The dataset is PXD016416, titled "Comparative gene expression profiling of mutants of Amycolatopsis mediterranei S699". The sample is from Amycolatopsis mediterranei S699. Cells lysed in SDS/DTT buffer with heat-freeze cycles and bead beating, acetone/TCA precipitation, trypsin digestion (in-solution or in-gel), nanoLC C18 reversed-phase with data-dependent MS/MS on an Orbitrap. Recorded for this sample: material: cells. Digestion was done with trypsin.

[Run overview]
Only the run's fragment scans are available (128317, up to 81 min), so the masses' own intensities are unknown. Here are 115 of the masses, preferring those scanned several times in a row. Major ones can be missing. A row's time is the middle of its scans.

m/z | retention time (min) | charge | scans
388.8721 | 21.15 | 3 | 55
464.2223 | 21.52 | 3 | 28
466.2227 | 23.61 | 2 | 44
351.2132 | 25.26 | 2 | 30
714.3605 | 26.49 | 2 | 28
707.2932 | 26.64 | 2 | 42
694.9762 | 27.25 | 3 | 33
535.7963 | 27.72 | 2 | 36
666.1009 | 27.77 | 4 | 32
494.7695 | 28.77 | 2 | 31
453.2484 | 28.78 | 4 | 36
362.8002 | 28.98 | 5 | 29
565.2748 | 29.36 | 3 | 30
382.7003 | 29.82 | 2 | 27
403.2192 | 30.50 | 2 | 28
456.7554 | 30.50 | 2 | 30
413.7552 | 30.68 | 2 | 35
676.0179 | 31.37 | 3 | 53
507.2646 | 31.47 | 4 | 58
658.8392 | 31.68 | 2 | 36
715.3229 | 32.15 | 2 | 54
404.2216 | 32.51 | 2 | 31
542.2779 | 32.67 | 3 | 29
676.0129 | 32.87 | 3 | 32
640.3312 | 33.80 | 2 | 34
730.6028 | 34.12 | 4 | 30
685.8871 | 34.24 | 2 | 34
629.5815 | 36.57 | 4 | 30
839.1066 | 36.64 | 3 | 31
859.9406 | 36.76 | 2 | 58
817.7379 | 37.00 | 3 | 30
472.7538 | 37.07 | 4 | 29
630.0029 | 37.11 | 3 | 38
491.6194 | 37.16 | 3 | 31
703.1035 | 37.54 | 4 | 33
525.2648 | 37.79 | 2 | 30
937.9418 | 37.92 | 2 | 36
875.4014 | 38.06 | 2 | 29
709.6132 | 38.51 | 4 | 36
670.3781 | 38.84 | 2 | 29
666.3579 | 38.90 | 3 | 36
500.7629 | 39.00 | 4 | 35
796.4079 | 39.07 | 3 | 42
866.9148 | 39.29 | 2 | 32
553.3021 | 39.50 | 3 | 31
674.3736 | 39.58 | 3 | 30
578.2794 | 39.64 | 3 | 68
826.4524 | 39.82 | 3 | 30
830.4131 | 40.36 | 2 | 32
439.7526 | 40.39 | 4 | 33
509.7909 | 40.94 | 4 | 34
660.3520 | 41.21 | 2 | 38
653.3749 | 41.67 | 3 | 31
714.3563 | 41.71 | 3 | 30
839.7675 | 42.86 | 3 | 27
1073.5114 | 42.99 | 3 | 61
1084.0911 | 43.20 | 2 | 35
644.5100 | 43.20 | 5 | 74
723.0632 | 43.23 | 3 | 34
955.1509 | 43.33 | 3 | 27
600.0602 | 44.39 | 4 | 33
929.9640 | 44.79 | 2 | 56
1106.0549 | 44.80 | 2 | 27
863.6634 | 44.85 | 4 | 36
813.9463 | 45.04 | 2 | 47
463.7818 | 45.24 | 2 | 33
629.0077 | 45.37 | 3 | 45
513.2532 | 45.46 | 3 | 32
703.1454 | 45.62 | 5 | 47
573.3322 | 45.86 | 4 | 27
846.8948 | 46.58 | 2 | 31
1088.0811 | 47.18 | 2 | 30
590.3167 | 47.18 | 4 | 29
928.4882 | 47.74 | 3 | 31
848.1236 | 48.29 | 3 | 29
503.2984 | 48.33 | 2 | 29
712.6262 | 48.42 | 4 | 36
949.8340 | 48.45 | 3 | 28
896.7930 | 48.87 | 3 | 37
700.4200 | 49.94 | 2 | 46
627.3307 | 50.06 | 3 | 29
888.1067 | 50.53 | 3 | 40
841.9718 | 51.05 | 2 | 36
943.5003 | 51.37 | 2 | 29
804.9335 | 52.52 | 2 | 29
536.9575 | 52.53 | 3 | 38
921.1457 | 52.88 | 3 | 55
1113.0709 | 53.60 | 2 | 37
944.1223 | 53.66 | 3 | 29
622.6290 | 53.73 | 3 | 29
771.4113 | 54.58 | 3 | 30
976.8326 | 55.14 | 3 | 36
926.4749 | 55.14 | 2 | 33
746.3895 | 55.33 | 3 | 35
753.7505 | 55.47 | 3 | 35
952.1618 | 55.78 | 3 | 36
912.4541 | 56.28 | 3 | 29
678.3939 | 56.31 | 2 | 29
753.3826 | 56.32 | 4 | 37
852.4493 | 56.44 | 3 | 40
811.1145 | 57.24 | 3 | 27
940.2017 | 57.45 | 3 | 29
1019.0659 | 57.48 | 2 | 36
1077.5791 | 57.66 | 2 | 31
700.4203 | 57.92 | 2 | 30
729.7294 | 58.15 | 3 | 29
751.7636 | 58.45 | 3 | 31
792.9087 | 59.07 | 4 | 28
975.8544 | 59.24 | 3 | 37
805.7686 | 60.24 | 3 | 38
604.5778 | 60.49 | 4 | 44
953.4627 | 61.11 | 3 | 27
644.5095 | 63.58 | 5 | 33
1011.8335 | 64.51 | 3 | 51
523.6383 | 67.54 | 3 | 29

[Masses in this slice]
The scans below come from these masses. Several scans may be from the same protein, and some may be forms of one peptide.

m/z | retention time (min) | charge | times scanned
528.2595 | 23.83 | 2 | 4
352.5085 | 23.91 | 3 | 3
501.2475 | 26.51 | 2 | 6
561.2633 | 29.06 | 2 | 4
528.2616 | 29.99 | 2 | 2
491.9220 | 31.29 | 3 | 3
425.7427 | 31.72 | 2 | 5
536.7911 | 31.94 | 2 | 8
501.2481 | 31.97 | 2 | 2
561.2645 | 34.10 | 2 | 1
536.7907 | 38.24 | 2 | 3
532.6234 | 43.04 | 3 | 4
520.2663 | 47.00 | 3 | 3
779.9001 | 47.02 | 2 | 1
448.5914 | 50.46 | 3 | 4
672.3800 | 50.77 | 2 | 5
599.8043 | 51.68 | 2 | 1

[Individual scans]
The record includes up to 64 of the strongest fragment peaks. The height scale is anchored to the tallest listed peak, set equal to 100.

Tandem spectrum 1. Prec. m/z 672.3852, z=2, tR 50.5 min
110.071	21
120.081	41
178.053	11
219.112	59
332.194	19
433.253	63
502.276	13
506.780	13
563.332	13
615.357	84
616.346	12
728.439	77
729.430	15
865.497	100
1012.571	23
Possible peptides: {"FALFHILQAGAR": "very strong"}
Source protein: Glycosyl hydrolase (RAM_15145, A0A9R0NVP6)
Explained peaks:
- imm(H), 110.071
- imm(F), 120.081
- b2, 219.112
- b3, 332.194
- y8^2, 433.253
- y5, 502.276
- y9^2, 506.780
- y10^2, 563.332
- y6, 615.357
- y7, 728.439
- y8, 865.497
- y9, 1012.571

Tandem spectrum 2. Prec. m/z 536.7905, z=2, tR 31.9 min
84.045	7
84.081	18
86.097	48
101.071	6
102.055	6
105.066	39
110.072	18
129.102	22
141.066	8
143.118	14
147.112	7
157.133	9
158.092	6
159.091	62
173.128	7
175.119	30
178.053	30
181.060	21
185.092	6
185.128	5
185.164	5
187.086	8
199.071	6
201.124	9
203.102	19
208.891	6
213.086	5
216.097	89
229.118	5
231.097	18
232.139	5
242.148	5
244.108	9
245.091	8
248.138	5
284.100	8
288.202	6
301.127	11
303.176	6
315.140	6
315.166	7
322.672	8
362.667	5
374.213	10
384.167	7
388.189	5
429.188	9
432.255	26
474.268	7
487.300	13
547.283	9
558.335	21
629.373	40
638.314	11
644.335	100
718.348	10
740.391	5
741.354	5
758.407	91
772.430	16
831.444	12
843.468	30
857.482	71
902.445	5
Possible peptides: {"SQVEAALAGAR": "very strong"}
Source protein: Glycosyl hydrolase (RAM_15145, A0A9R0NVP6)
Explained peaks:
- imm(E-18), 84.045
- imm(L/I), 86.097
- imm(Q), 101.071
- imm(E), 102.055
- y1-17, 158.092
- y1, 175.119
- b2-17, 199.071
- b2, 216.097
- int LAG, 242.148
- y3, 303.176
- b3, 315.166
- y4, 374.213
- y5, 487.300
- y6, 558.335
- y7, 629.373
- y8, 758.407
- y9, 857.482

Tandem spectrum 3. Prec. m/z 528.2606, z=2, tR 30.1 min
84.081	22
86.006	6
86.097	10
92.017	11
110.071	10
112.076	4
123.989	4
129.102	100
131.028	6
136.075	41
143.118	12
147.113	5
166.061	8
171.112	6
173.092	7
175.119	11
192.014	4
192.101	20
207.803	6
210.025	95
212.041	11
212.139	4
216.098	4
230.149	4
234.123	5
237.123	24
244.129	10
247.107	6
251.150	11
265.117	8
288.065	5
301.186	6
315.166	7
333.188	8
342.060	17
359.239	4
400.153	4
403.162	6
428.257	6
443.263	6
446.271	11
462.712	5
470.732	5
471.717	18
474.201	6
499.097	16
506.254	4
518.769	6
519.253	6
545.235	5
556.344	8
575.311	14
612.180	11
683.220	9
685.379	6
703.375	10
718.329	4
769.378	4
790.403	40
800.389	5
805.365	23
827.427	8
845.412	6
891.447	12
Possible peptides: {"IHSEDDLAR": "strong"}
Source protein: Glycosyl hydrolase (RAM_15145, A0A9R0NVP6)
Explained peaks:
- imm(L/I), 86.097
- imm(H), 110.071
- y1, 175.119
- b2, 251.150
- y3, 359.239
- y8-18^2, 462.712
- y8^2, 471.717
- parent-18^2, 519.253
- y6, 718.329
- y7, 805.365

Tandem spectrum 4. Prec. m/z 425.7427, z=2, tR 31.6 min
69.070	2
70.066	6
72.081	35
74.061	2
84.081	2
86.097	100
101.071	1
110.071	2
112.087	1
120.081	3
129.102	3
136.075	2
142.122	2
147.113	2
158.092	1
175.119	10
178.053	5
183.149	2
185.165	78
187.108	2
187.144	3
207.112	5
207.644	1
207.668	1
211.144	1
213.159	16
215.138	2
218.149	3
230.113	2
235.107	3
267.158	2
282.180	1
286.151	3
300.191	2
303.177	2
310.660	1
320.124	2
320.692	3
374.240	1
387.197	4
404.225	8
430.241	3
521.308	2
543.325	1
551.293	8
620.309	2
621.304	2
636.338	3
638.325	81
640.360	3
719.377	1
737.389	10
Possible peptides: {"LVSFTQR": "very strong"}
Source protein: Glycosyl hydrolase (RAM_15145, A0A9R0NVP6)
Explained peaks:
- imm(V), 72.081
- imm(T), 74.061
- imm(L/I), 86.097
- imm(Q), 101.071
- imm(R-17), 112.087
- imm(F), 120.081
- y1-17, 158.092
- y1, 175.119
- a2, 185.165
- int VS, 187.108
- int SF-28, 207.112
- b2, 213.159
- int TQ, 230.113
- int SF, 235.107
- b3-18, 282.180
- y2-17, 286.151
- b3, 300.191
- y2, 303.177
- y5-18^2, 310.660
- y3-17, 387.197
- y3, 404.225
- y4, 551.293
- y5-18, 620.309
- y5-17, 621.304
- y5, 638.325
- y6-18, 719.377
- y6, 737.389

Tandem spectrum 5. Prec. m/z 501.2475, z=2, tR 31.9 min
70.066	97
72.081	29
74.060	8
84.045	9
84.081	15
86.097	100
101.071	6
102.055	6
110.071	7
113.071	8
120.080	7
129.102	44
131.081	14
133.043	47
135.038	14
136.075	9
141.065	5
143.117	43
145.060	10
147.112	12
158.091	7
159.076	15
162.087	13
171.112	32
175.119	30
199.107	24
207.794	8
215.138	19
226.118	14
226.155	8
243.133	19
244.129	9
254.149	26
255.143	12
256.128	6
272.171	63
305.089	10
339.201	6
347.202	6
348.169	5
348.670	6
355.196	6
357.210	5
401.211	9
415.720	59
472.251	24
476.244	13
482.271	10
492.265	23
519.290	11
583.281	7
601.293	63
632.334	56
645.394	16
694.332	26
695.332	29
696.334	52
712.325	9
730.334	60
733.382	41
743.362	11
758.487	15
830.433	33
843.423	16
Possible peptides: {"GTLEEAEPR": "very strong"}
Source protein: Glycosyl hydrolase (RAM_15145, A0A9R0NVP6)
Explained peaks:
- imm(P), 70.066
- imm(T), 74.060
- imm(E-18), 84.045
- imm(L/I), 86.097
- imm(E), 102.055
- a2, 131.081
- b2-18, 141.065
- y1-17, 158.091
- b2, 159.076
- y1, 175.119
- b3-18, 254.149
- y2-17, 255.143
- y2, 272.171
- b4, 401.211
- y4, 472.251
- b6-18, 583.281
- b6, 601.293
- b7-18, 712.325
- b7, 730.334
- y7, 843.423
Another precursor seems to contribute: AVPTGVEATR [z=2] - b2 171.112, y3 347.202, y4 476.244, y6 632.334, y7 733.382, y8 830.433

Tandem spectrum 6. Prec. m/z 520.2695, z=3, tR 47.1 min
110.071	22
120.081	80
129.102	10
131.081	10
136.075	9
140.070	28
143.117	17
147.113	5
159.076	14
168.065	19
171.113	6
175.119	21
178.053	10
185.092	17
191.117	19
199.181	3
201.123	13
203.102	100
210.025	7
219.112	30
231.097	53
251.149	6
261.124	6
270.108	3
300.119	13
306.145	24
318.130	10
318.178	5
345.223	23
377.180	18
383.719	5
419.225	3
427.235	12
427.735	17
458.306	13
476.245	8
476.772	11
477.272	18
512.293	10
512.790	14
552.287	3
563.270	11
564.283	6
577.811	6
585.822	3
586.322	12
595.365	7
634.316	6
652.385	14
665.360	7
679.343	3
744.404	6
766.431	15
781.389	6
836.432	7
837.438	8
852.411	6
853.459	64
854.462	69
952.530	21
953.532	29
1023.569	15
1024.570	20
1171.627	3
Possible peptides: {"TESAFAVSNGHIGLR": "very strong"}
Source protein: Glycosyl hydrolase (RAM_15145, A0A9R0NVP6)
Explained peaks:
- imm(H), 110.071
- imm(F), 120.081
- int SA-28, 131.081
- int AV-28, 143.117
- int SA, 159.076
- int AV, 171.113
- y1, 175.119
- int AF-28, 191.117
- a2, 203.102
- int AF, 219.112
- b2, 231.097
- int HI, 251.149
- b3-18, 300.119
- int SAF, 306.145
- b3, 318.130
- y3, 345.223
- int SAFA, 377.180
- y7^2, 383.719
- y8^2, 427.235
- y4, 458.306
- y9^2, 476.772
- y10^2, 512.293
- y11^2, 585.822
- y5, 595.365
- y6, 652.385
- y7, 766.431
- y8-17, 836.432
- y8, 853.459
- y8 13C, 854.462
- y9, 952.530
- y10, 1023.569
Another precursor seems to contribute: VEDLHLAFASGTGNK [z=3] - y1 147.113, y3 318.178, y4 419.225, y5 476.245, y7 634.316

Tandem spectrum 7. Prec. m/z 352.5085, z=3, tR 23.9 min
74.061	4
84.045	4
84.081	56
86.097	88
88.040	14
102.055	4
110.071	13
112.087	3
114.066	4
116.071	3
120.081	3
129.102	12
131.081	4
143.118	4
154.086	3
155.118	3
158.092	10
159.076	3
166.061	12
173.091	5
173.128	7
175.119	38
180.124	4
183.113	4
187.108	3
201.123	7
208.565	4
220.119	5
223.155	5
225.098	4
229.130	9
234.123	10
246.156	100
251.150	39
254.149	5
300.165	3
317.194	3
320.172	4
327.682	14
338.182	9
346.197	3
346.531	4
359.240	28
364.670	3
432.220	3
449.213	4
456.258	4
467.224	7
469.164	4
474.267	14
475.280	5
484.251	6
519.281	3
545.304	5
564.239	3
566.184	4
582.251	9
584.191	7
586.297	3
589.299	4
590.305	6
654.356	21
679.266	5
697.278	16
The same neutral mass as scan 3, in a different charge state, but 6 min earlier. The peaks in common include scan 3's b2, y1 and y3.
Possible peptides: {"IHSEDDLAR": "very strong"}
Source protein: Glycosyl hydrolase (RAM_15145, A0A9R0NVP6)
Explained peaks:
- imm(E-18), 84.045
- imm(L/I), 86.097
- imm(D), 88.040
- imm(E), 102.055
- imm(H), 110.071
- imm(R-17), 112.087
- y1-17, 158.092
- y1, 175.119
- y3^2, 180.124
- a2, 223.155
- int HS, 225.098
- y2-17, 229.130
- y2, 246.156
- b2, 251.150
- b3-18, 320.172
- b3, 338.182
- y3, 359.240
- b4-18, 449.213
- y4-18, 456.258
- b4, 467.224
- int HSED, 469.164
- y4, 474.267
- b5-18, 564.239
- b5, 582.251
- y5, 589.299
- b6-18, 679.266
- b6, 697.278

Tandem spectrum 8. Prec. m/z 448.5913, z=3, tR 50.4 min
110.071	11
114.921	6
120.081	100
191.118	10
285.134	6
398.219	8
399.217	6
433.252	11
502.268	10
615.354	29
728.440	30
Same neutral mass as scan 1, at another charge and at about the same time. Recurring here: that scan's y5, y6, y7 and y8^2.
Possible peptides: {"FALFHILQAGAR": "strong"}
Source protein: Glycosyl hydrolase (RAM_15145, A0A9R0NVP6)
Explained peaks:
- imm(H), 110.071
- imm(F), 120.081
- a2, 191.118
- int FH, 285.134
- int LFH, 398.219
- y8^2, 433.252
- y5, 502.268
- y6, 615.354
- y7, 728.440

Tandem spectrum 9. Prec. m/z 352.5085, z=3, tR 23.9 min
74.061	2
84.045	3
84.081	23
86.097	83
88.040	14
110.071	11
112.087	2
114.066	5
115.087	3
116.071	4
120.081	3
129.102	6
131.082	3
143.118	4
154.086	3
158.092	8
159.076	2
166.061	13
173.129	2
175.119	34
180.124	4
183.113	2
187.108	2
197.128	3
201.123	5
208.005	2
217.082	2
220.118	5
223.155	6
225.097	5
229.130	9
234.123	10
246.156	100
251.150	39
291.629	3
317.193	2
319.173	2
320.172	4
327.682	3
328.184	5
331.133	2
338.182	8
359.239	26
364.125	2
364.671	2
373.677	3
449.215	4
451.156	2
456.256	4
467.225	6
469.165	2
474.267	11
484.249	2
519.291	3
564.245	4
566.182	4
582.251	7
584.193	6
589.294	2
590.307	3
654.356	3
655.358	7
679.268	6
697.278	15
The same precursor as scan 7 and at about the same time. The peaks in common include scan 7's b5, b6, y1, y2, y3, y3^2, y4 and y5.
Possible peptides: {"IHSEDDLAR": "very strong"}
Source protein: Glycosyl hydrolase (RAM_15145, A0A9R0NVP6)
Explained peaks:
- imm(E-18), 84.045
- imm(L/I), 86.097
- imm(D), 88.040
- imm(H), 110.071
- imm(R-17), 112.087
- y1-17, 158.092
- y1, 175.119
- y3^2, 180.124
- int SE, 217.082
- a2, 223.155
- int HS, 225.097
- y2-17, 229.130
- y2, 246.156
- b2, 251.150
- b5^2, 291.629
- b3-18, 320.172
- b3, 338.182
- y3, 359.239
- b4-18, 449.215
- y4-18, 456.256
- b4, 467.225
- int HSED, 469.165
- y4, 474.267
- b5-18, 564.245
- b5, 582.251
- y5, 589.294
- b6-18, 679.268
- b6, 697.278

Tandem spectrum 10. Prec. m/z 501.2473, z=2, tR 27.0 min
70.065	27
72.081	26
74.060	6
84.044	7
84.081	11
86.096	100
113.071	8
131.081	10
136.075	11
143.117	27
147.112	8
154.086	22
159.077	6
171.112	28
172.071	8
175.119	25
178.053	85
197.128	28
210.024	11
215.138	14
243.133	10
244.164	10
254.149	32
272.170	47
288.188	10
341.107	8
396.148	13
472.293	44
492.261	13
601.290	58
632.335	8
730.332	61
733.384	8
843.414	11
The same precursor as scan 5, but 5 min earlier. Shared peaks include that scan's b2, b6, b7, y1, y2 and y7.
Possible peptides: {"GTLEEAEPR": "very strong"}
Source protein: Glycosyl hydrolase (RAM_15145, A0A9R0NVP6)
Explained peaks:
- imm(P), 70.065
- imm(T), 74.060
- imm(E-18), 84.044
- imm(L/I), 86.096
- a2, 131.081
- b2, 159.077
- y1, 175.119
- int TL-18, 197.128
- int TL, 215.138
- int LE, 243.133
- a3, 244.164
- b3-18, 254.149
- y2, 272.170
- b6, 601.290
- b7, 730.332
- y7, 843.414

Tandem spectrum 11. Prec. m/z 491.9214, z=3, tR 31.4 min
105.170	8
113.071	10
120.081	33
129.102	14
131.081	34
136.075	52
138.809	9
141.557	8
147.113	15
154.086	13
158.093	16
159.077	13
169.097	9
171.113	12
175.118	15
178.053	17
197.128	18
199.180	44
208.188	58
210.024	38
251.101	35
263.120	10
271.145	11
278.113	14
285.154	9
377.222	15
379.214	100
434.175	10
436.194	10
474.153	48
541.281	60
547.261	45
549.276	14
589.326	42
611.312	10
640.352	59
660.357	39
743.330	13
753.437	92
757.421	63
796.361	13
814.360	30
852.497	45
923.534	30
Possible peptides: {"ASDYNAVLVHQTR": "very strong"}
Source protein: Glycosyl hydrolase (RAM_15145, A0A9R0NVP6)
Explained peaks:
- a2, 131.081
- imm(Y), 136.075
- y1-17, 158.093
- b2, 159.077
- y1, 175.118
- y4^2, 271.145
- int NAV, 285.154
- y6^2, 377.222
- y4, 541.281
- y5, 640.352
- y6, 753.437
- y7, 852.497
- y8, 923.534

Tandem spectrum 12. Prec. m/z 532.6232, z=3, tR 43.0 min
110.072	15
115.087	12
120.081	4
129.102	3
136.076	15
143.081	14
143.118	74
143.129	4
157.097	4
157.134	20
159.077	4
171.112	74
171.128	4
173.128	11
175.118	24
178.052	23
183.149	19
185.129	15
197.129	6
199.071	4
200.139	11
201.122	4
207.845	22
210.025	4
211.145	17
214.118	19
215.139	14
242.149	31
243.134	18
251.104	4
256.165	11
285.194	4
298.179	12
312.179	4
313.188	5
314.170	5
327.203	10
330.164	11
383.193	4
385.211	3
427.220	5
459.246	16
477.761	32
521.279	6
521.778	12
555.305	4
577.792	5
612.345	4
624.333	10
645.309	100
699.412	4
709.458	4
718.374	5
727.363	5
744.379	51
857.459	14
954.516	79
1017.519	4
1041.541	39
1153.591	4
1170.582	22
Possible peptides: {"VAAALESPLVGEFHR": "very strong"}
Source protein: Glycosyl hydrolase (RAM_15145, A0A9R0NVP6)
Explained peaks:
- imm(H), 110.072
- int AA-28, 115.087
- imm(F), 120.081
- int VG-28, 129.102
- int AA, 143.081
- a2, 143.118
- int VG, 157.097
- int AL-28, 157.134
- b2, 171.112
- y1, 175.118
- int PL-28, 183.149
- int AL, 185.129
- int PL, 211.145
- int AAA, 214.118
- int LE-28, 215.139
- b3, 242.149
- int LE, 243.134
- int AAL, 256.165
- a4, 285.194
- y2, 312.179
- b4, 313.188
- int ALE, 314.170
- int AAAL, 327.203
- int LES, 330.164
- int AALE, 385.211
- int LESP, 427.220
- y3, 459.246
- y8^2, 477.761
- y9^2, 521.279
- b6, 555.305
- b7-18, 624.333
- y5, 645.309
- y6-17, 727.363
- y6, 744.379
- y7, 857.459
- y8, 954.516
- y9, 1041.541
- y10, 1170.582

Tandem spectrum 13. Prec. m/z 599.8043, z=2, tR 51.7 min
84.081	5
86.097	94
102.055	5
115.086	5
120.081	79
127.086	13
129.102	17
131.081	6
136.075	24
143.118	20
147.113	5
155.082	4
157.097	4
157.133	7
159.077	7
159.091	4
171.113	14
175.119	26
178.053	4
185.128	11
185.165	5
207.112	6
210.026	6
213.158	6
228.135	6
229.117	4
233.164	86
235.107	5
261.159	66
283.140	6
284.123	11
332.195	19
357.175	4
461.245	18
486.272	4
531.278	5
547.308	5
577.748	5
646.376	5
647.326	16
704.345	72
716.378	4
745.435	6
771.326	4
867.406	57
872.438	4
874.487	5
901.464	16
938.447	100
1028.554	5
Possible peptides: {"FLAYGWSAQR": "very strong"}
Source protein: Glycosyl hydrolase (RAM_15145, A0A9R0NVP6)
Explained peaks:
- imm(L/I), 86.097
- imm(F), 120.081
- int SA-28, 131.081
- imm(Y), 136.075
- int LA-28, 157.133
- int SA, 159.077
- imm(W), 159.091
- y1, 175.119
- int LA, 185.128
- int AY-28, 207.112
- a2, 233.164
- int AY, 235.107
- b2, 261.159
- b3, 332.195
- y4, 461.245
- y5, 647.326
- y6, 704.345
- y7, 867.406
- y8, 938.447

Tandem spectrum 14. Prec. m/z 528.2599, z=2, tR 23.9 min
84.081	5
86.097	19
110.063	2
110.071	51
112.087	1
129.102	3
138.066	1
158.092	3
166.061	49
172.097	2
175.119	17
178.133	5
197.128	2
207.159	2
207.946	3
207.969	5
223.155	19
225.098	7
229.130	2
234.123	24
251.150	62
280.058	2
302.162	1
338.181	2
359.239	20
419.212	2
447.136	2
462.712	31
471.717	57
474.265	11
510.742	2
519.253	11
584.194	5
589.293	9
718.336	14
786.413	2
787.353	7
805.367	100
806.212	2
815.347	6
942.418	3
Same precursor as scan 3, but 6 min earlier. The peaks in common include scan 3's b2, y1, y3, y6, y7 and y8^2.
Possible peptides: {"IHSEDDLAR": "very strong"}
Source protein: Glycosyl hydrolase (RAM_15145, A0A9R0NVP6)
Explained peaks:
- imm(L/I), 86.097
- imm(H), 110.071
- imm(R-17), 112.087
- y1-17, 158.092
- y1, 175.119
- a2, 223.155
- int HS, 225.098
- y2-17, 229.130
- b2, 251.150
- b3, 338.181
- y3, 359.239
- int SEDD, 447.136
- y8-18^2, 462.712
- y8^2, 471.717
- y4, 474.265
- parent-18^2, 519.253
- y5, 589.293
- y6, 718.336
- y7-18, 787.353
- y7, 805.367
- y8, 942.418

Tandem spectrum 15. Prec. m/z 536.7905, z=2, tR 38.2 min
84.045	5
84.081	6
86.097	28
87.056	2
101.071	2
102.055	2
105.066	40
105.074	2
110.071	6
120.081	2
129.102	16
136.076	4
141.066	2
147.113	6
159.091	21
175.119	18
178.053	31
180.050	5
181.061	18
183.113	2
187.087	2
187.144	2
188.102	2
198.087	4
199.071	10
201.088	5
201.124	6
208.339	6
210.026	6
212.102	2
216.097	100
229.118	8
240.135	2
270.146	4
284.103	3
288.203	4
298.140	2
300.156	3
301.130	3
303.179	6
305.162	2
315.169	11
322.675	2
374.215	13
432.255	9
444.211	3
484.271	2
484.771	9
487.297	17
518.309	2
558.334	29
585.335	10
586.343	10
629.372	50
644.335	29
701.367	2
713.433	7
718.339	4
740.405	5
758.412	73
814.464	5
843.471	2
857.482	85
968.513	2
Same precursor as scan 2, but 6 min later. Shared peaks include that scan's y1, y3, y4, y5, y6, y7, y8 and y9.
Possible peptides: {"SQVEAALAGAR": "very strong"}
Source protein: Glycosyl hydrolase (RAM_15145, A0A9R0NVP6)
Explained peaks:
- imm(E-18), 84.045
- imm(L/I), 86.097
- imm(Q), 101.071
- imm(E), 102.055
- y1, 175.119
- a2, 188.102
- b2-18, 198.087
- b2-17, 199.071
- int EA, 201.088
- int VE-28, 201.124
- b2, 216.097
- int VE, 229.118
- b3-17, 298.140
- int VEA, 300.156
- y3, 303.179
- b3, 315.169
- y4, 374.215
- b4, 444.211
- y10-18^2, 484.271
- y5, 487.297
- y6, 558.334
- y7, 629.372
- y8-18, 740.405
- y8, 758.412
- y9, 857.482
- y10-17, 968.513

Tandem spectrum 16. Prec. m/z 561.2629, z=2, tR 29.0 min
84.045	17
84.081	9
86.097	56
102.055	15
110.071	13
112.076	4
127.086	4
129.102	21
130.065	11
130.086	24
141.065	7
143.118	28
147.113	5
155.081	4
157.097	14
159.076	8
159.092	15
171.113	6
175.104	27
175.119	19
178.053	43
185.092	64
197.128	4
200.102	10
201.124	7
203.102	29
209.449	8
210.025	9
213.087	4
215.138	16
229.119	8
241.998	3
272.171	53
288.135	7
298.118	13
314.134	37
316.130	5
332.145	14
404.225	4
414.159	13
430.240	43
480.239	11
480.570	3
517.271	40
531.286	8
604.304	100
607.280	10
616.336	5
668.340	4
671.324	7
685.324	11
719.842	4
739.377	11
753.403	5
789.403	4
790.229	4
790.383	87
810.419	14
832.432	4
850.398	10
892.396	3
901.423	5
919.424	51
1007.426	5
Possible peptides: {"TTEWSSPTGR": "very strong"}
Source protein: Glycosyl hydrolase (RAM_15145, A0A9R0NVP6)
Explained peaks:
- imm(E-18), 84.045
- imm(E), 102.055
- int TG-18, 141.065
- int TG, 159.076
- imm(W), 159.092
- y1, 175.119
- b2-18, 185.092
- b2, 203.102
- int EW-28, 288.135
- int EW-18, 298.118
- b3-18, 314.134
- int EW, 316.130
- b3, 332.145
- y4, 430.240
- y5, 517.271
- y6, 604.304
- y7, 790.383
- y8-18, 901.423
- y8, 919.424

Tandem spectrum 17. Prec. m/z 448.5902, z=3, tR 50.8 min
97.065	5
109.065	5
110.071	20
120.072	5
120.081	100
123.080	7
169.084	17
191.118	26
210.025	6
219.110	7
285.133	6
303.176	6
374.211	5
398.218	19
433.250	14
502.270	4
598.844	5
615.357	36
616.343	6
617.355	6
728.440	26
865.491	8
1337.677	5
The same precursor as scan 8 and at about the same time. Shared peaks include that scan's y5, y6, y7 and y8^2.
Possible peptides: {"FALFHILQAGAR": "very strong"}
Source protein: Glycosyl hydrolase (RAM_15145, A0A9R0NVP6)
Explained peaks:
- imm(H), 110.071
- imm(F), 120.081
- a2, 191.118
- b2, 219.110
- int FH, 285.133
- y3, 303.176
- y4, 374.211
- int LFH, 398.218
- y8^2, 433.250
- y5, 502.270
- y11^2, 598.844
- y6, 615.357
- y7, 728.440
- y8, 865.491

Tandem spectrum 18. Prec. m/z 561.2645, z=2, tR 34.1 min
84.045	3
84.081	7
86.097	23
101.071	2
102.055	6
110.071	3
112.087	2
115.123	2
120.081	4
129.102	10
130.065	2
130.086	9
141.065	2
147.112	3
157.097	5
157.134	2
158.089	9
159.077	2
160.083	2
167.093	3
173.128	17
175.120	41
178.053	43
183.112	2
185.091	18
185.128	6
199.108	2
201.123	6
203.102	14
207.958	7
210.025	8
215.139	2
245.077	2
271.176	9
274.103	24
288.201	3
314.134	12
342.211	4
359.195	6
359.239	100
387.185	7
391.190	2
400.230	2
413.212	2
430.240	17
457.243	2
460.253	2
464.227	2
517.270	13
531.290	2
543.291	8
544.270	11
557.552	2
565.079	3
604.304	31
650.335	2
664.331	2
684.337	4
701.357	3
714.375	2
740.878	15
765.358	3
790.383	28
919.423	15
The same precursor as scan 16, but 5 min later. Shared peaks include scan 16's b2, y1, y4, y5, y6, y7 and y8.
Possible peptides: {"TTEWSSPTGR": "very strong"}
Source protein: Glycosyl hydrolase (RAM_15145, A0A9R0NVP6)
Explained peaks:
- imm(E-18), 84.045
- imm(E), 102.055
- imm(R-17), 112.087
- y1, 175.120
- b2-18, 185.091
- b2, 203.102
- b3-18, 314.134
- y7-17^2, 387.185
- y4-17, 413.212
- y4, 430.240
- y5, 517.270
- y6, 604.304
- y7, 790.383
- y8, 919.423

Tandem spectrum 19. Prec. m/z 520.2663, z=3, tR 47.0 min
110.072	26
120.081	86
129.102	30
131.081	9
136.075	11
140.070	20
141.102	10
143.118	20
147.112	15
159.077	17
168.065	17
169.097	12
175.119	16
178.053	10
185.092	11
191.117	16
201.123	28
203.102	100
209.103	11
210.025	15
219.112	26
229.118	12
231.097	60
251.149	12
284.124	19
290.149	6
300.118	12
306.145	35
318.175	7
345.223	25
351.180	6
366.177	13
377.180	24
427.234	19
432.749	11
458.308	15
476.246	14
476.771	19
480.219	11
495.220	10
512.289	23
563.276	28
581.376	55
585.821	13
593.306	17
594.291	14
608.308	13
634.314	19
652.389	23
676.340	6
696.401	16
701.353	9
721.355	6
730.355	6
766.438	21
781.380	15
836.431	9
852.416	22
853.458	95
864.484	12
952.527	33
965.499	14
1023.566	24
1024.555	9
Same precursor as scan 6 and at about the same time. The peaks in common include that scan's y7, y8, y8^2, y9, y9^2, y10, y10^2 and y11^2.
Possible peptides: {"TESAFAVSNGHIGLR": "strong"}
Source protein: Glycosyl hydrolase (RAM_15145, A0A9R0NVP6)
Explained peaks:
- imm(H), 110.072
- imm(F), 120.081
- int SA-28, 131.081
- int SA, 159.077
- y1, 175.119
- int AF-28, 191.117
- a2, 203.102
- int AF, 219.112
- b2, 231.097
- int HI, 251.149
- int AFA, 290.149
- b3-18, 300.118
- int SAF, 306.145
- y3, 345.223
- int SAFA, 377.180
- y8^2, 427.234
- y4, 458.308
- y9^2, 476.771
- y10^2, 512.289
- y11^2, 585.821
- y6, 652.389
- y7, 766.438
- y8-17, 836.431
- y8, 853.458
- y9, 952.527
- y10, 1023.566
Another precursor seems to contribute: VEDLHLAFASGTGNK [z=3] - y1 147.112, b2 229.118, y3 318.175, y5 476.246, y6 563.276, y7 634.314, y8 781.380, y9 852.416, y10 965.499

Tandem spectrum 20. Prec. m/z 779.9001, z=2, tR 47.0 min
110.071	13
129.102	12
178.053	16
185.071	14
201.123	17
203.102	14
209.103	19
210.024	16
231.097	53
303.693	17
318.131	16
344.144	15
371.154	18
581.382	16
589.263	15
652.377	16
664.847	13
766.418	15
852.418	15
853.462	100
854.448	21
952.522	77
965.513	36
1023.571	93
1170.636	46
Same neutral mass as scan 6, at another charge and at about the same time. The peaks in common include that scan's b2, b3, y6, y7, y8, y9 and y10.
Possible peptides: {"TESAFAVSNGHIGLR": "very strong"}
Source protein: Glycosyl hydrolase (RAM_15145, A0A9R0NVP6)
Explained peaks:
- imm(H), 110.071
- a2, 203.102
- b2, 231.097
- b3, 318.131
- b4-18, 371.154
- b6-18, 589.263
- y6, 652.377
- y13^2, 664.847
- y7, 766.418
- y8, 853.462
- y9, 952.522
- y10, 1023.571
- y11, 1170.636

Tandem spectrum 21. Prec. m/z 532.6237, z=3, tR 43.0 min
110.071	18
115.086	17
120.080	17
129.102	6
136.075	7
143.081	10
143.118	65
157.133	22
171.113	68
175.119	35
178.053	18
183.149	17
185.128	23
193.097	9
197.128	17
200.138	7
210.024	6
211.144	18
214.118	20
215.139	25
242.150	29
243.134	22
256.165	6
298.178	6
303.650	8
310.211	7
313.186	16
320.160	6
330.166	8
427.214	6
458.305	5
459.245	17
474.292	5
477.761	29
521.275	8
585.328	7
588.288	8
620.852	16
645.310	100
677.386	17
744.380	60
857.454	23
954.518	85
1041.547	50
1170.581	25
The same precursor as scan 12 and at about the same time. Shared peaks include scan 12's y5, y6, y7, y8, y8^2, y9, y9^2 and y10.
Possible peptides: {"VAAALESPLVGEFHR": "very strong"}
Source protein: Glycosyl hydrolase (RAM_15145, A0A9R0NVP6)
Explained peaks:
- imm(H), 110.071
- int AA-28, 115.086
- imm(F), 120.080
- int AA, 143.081
- a2, 143.118
- int AL-28, 157.133
- b2, 171.113
- y1, 175.119
- int PL-28, 183.149
- int AL, 185.128
- int PL, 211.144
- int AAA, 214.118
- int LE-28, 215.139
- b3, 242.150
- int LE, 243.134
- int AAL, 256.165
- int SPL, 298.178
- int PLV, 310.211
- b4, 313.186
- int LES, 330.166
- y3, 459.245
- y8^2, 477.761
- y9^2, 521.275
- y4, 588.288
- y5, 645.310
- y6, 744.380
- y7, 857.454
- y8, 954.518
- y9, 1041.547
- y10, 1170.581

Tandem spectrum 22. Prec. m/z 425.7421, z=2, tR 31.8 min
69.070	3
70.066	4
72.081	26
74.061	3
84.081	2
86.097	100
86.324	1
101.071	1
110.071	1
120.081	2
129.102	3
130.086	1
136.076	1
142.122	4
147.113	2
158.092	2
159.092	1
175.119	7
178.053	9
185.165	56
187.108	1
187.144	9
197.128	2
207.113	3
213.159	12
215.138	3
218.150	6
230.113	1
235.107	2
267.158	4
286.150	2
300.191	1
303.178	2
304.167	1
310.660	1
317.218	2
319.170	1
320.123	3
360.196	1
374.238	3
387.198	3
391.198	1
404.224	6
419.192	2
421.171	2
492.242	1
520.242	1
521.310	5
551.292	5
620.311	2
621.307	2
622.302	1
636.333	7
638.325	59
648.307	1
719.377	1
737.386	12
The same precursor as scan 4 and at about the same time. Shared peaks include that scan's b2, b3, y1, y2, y3, y4, y5 and y6.
Possible peptides: {"LVSFTQR": "very strong"}
Source protein: Glycosyl hydrolase (RAM_15145, A0A9R0NVP6)
Explained peaks:
- imm(V), 72.081
- imm(T), 74.061
- imm(L/I), 86.097
- imm(Q), 101.071
- imm(F), 120.081
- y1-17, 158.092
- y1, 175.119
- a2, 185.165
- int VS, 187.108
- int SF-28, 207.113
- b2, 213.159
- int TQ, 230.113
- int SF, 235.107
- y2-17, 286.150
- b3, 300.191
- y2, 303.178
- y5-18^2, 310.660
- y6-18^2, 360.196
- y3-17, 387.198
- y3, 404.224
- y4, 551.292
- y5-18, 620.311
- y5, 638.325
- y6-18, 719.377
- y6, 737.386

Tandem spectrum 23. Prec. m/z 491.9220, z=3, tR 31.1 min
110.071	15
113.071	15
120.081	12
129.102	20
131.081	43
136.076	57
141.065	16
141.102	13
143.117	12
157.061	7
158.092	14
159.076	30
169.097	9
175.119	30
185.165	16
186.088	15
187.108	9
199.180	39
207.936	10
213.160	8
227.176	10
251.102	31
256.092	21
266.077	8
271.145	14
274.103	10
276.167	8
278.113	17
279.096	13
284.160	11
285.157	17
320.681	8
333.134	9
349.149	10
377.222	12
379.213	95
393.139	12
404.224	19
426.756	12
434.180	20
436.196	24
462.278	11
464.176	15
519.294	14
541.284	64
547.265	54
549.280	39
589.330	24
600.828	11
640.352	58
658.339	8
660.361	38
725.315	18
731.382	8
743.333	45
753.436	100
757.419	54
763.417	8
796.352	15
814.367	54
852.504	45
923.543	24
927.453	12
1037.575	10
The same precursor as scan 11 and at about the same time. The peaks in common include scan 11's y1, y4, y4^2, y5, y6, y6^2, y7 and y8.
Possible peptides: {"ASDYNAVLVHQTR": "very strong"}
Source protein: Glycosyl hydrolase (RAM_15145, A0A9R0NVP6)
Explained peaks:
- imm(H), 110.071
- a2, 131.081
- imm(Y), 136.076
- b2-18, 141.065
- y1-17, 158.092
- b2, 159.076
- y1, 175.119
- int VL-28, 185.165
- int NA, 186.088
- int VL, 213.160
- int DY-28, 251.102
- b3-18, 256.092
- y4^2, 271.145
- b3, 274.103
- y2, 276.167
- int YN, 278.113
- int DY, 279.096
- int NAV, 285.157
- y5^2, 320.681
- int YNA, 349.149
- y6^2, 377.222
- int DYN, 393.139
- y3, 404.224
- y7^2, 426.756
- y8^2, 462.278
- int DYNA, 464.176
- y9^2, 519.294
- y4, 541.284
- y10^2, 600.828
- y5, 640.352
- y11^2, 658.339
- y6, 753.436
- y7, 852.504
- y8, 923.543
- y9, 1037.575
Another precursor seems to contribute: EGRPSTDAILTC[Carbamidomethyl]R [z=3] - y3 436.196, y4 549.280, b7 743.333, b8 814.367, b9 927.453

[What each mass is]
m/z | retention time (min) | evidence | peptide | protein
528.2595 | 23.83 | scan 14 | IHSEDDLAR | Glycosyl hydrolase (A0A9R0NVP6)
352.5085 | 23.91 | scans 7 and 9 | IHSEDDLAR | Glycosyl hydrolase (A0A9R0NVP6)
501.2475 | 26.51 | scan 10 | GTLEEAEPR | Glycosyl hydrolase (A0A9R0NVP6)
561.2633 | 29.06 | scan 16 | TTEWSSPTGR | Glycosyl hydrolase (A0A9R0NVP6)
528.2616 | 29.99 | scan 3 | IHSEDDLAR | Glycosyl hydrolase (A0A9R0NVP6)
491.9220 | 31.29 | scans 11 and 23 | ASDYNAVLVHQTR | Glycosyl hydrolase (A0A9R0NVP6)
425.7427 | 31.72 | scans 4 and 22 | LVSFTQR | Glycosyl hydrolase (A0A9R0NVP6)
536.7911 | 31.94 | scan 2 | SQVEAALAGAR | Glycosyl hydrolase (A0A9R0NVP6)
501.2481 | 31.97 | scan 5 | GTLEEAEPR | Glycosyl hydrolase (A0A9R0NVP6)
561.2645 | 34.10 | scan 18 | TTEWSSPTGR | Glycosyl hydrolase (A0A9R0NVP6)
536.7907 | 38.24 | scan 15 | SQVEAALAGAR | Glycosyl hydrolase (A0A9R0NVP6)
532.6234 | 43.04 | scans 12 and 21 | VAAALESPLVGEFHR | Glycosyl hydrolase (A0A9R0NVP6)
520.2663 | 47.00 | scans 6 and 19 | TESAFAVSNGHIGLR | Glycosyl hydrolase (A0A9R0NVP6)
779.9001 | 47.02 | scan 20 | TESAFAVSNGHIGLR | Glycosyl hydrolase (A0A9R0NVP6)
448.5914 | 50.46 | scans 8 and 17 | FALFHILQAGAR | Glycosyl hydrolase (A0A9R0NVP6)
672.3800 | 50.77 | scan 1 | FALFHILQAGAR | Glycosyl hydrolase (A0A9R0NVP6)
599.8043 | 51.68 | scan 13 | FLAYGWSAQR | Glycosyl hydrolase (A0A9R0NVP6)

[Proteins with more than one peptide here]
- Scans 1, 2, 3, 4, 5, 6, 7, 8, 9, 10, 11, 12, 13, 14, 15, 16, 17, 18, 19, 20, 21, 22 and 23: 10 peptides of Glycosyl hydrolase (RAM_15145, A0A9R0NVP6). These scans cover residues 27-50, 124-133, 142-148, 187-214, 238-246, 264-273, 280-290 and 328-339 of its 799 residues.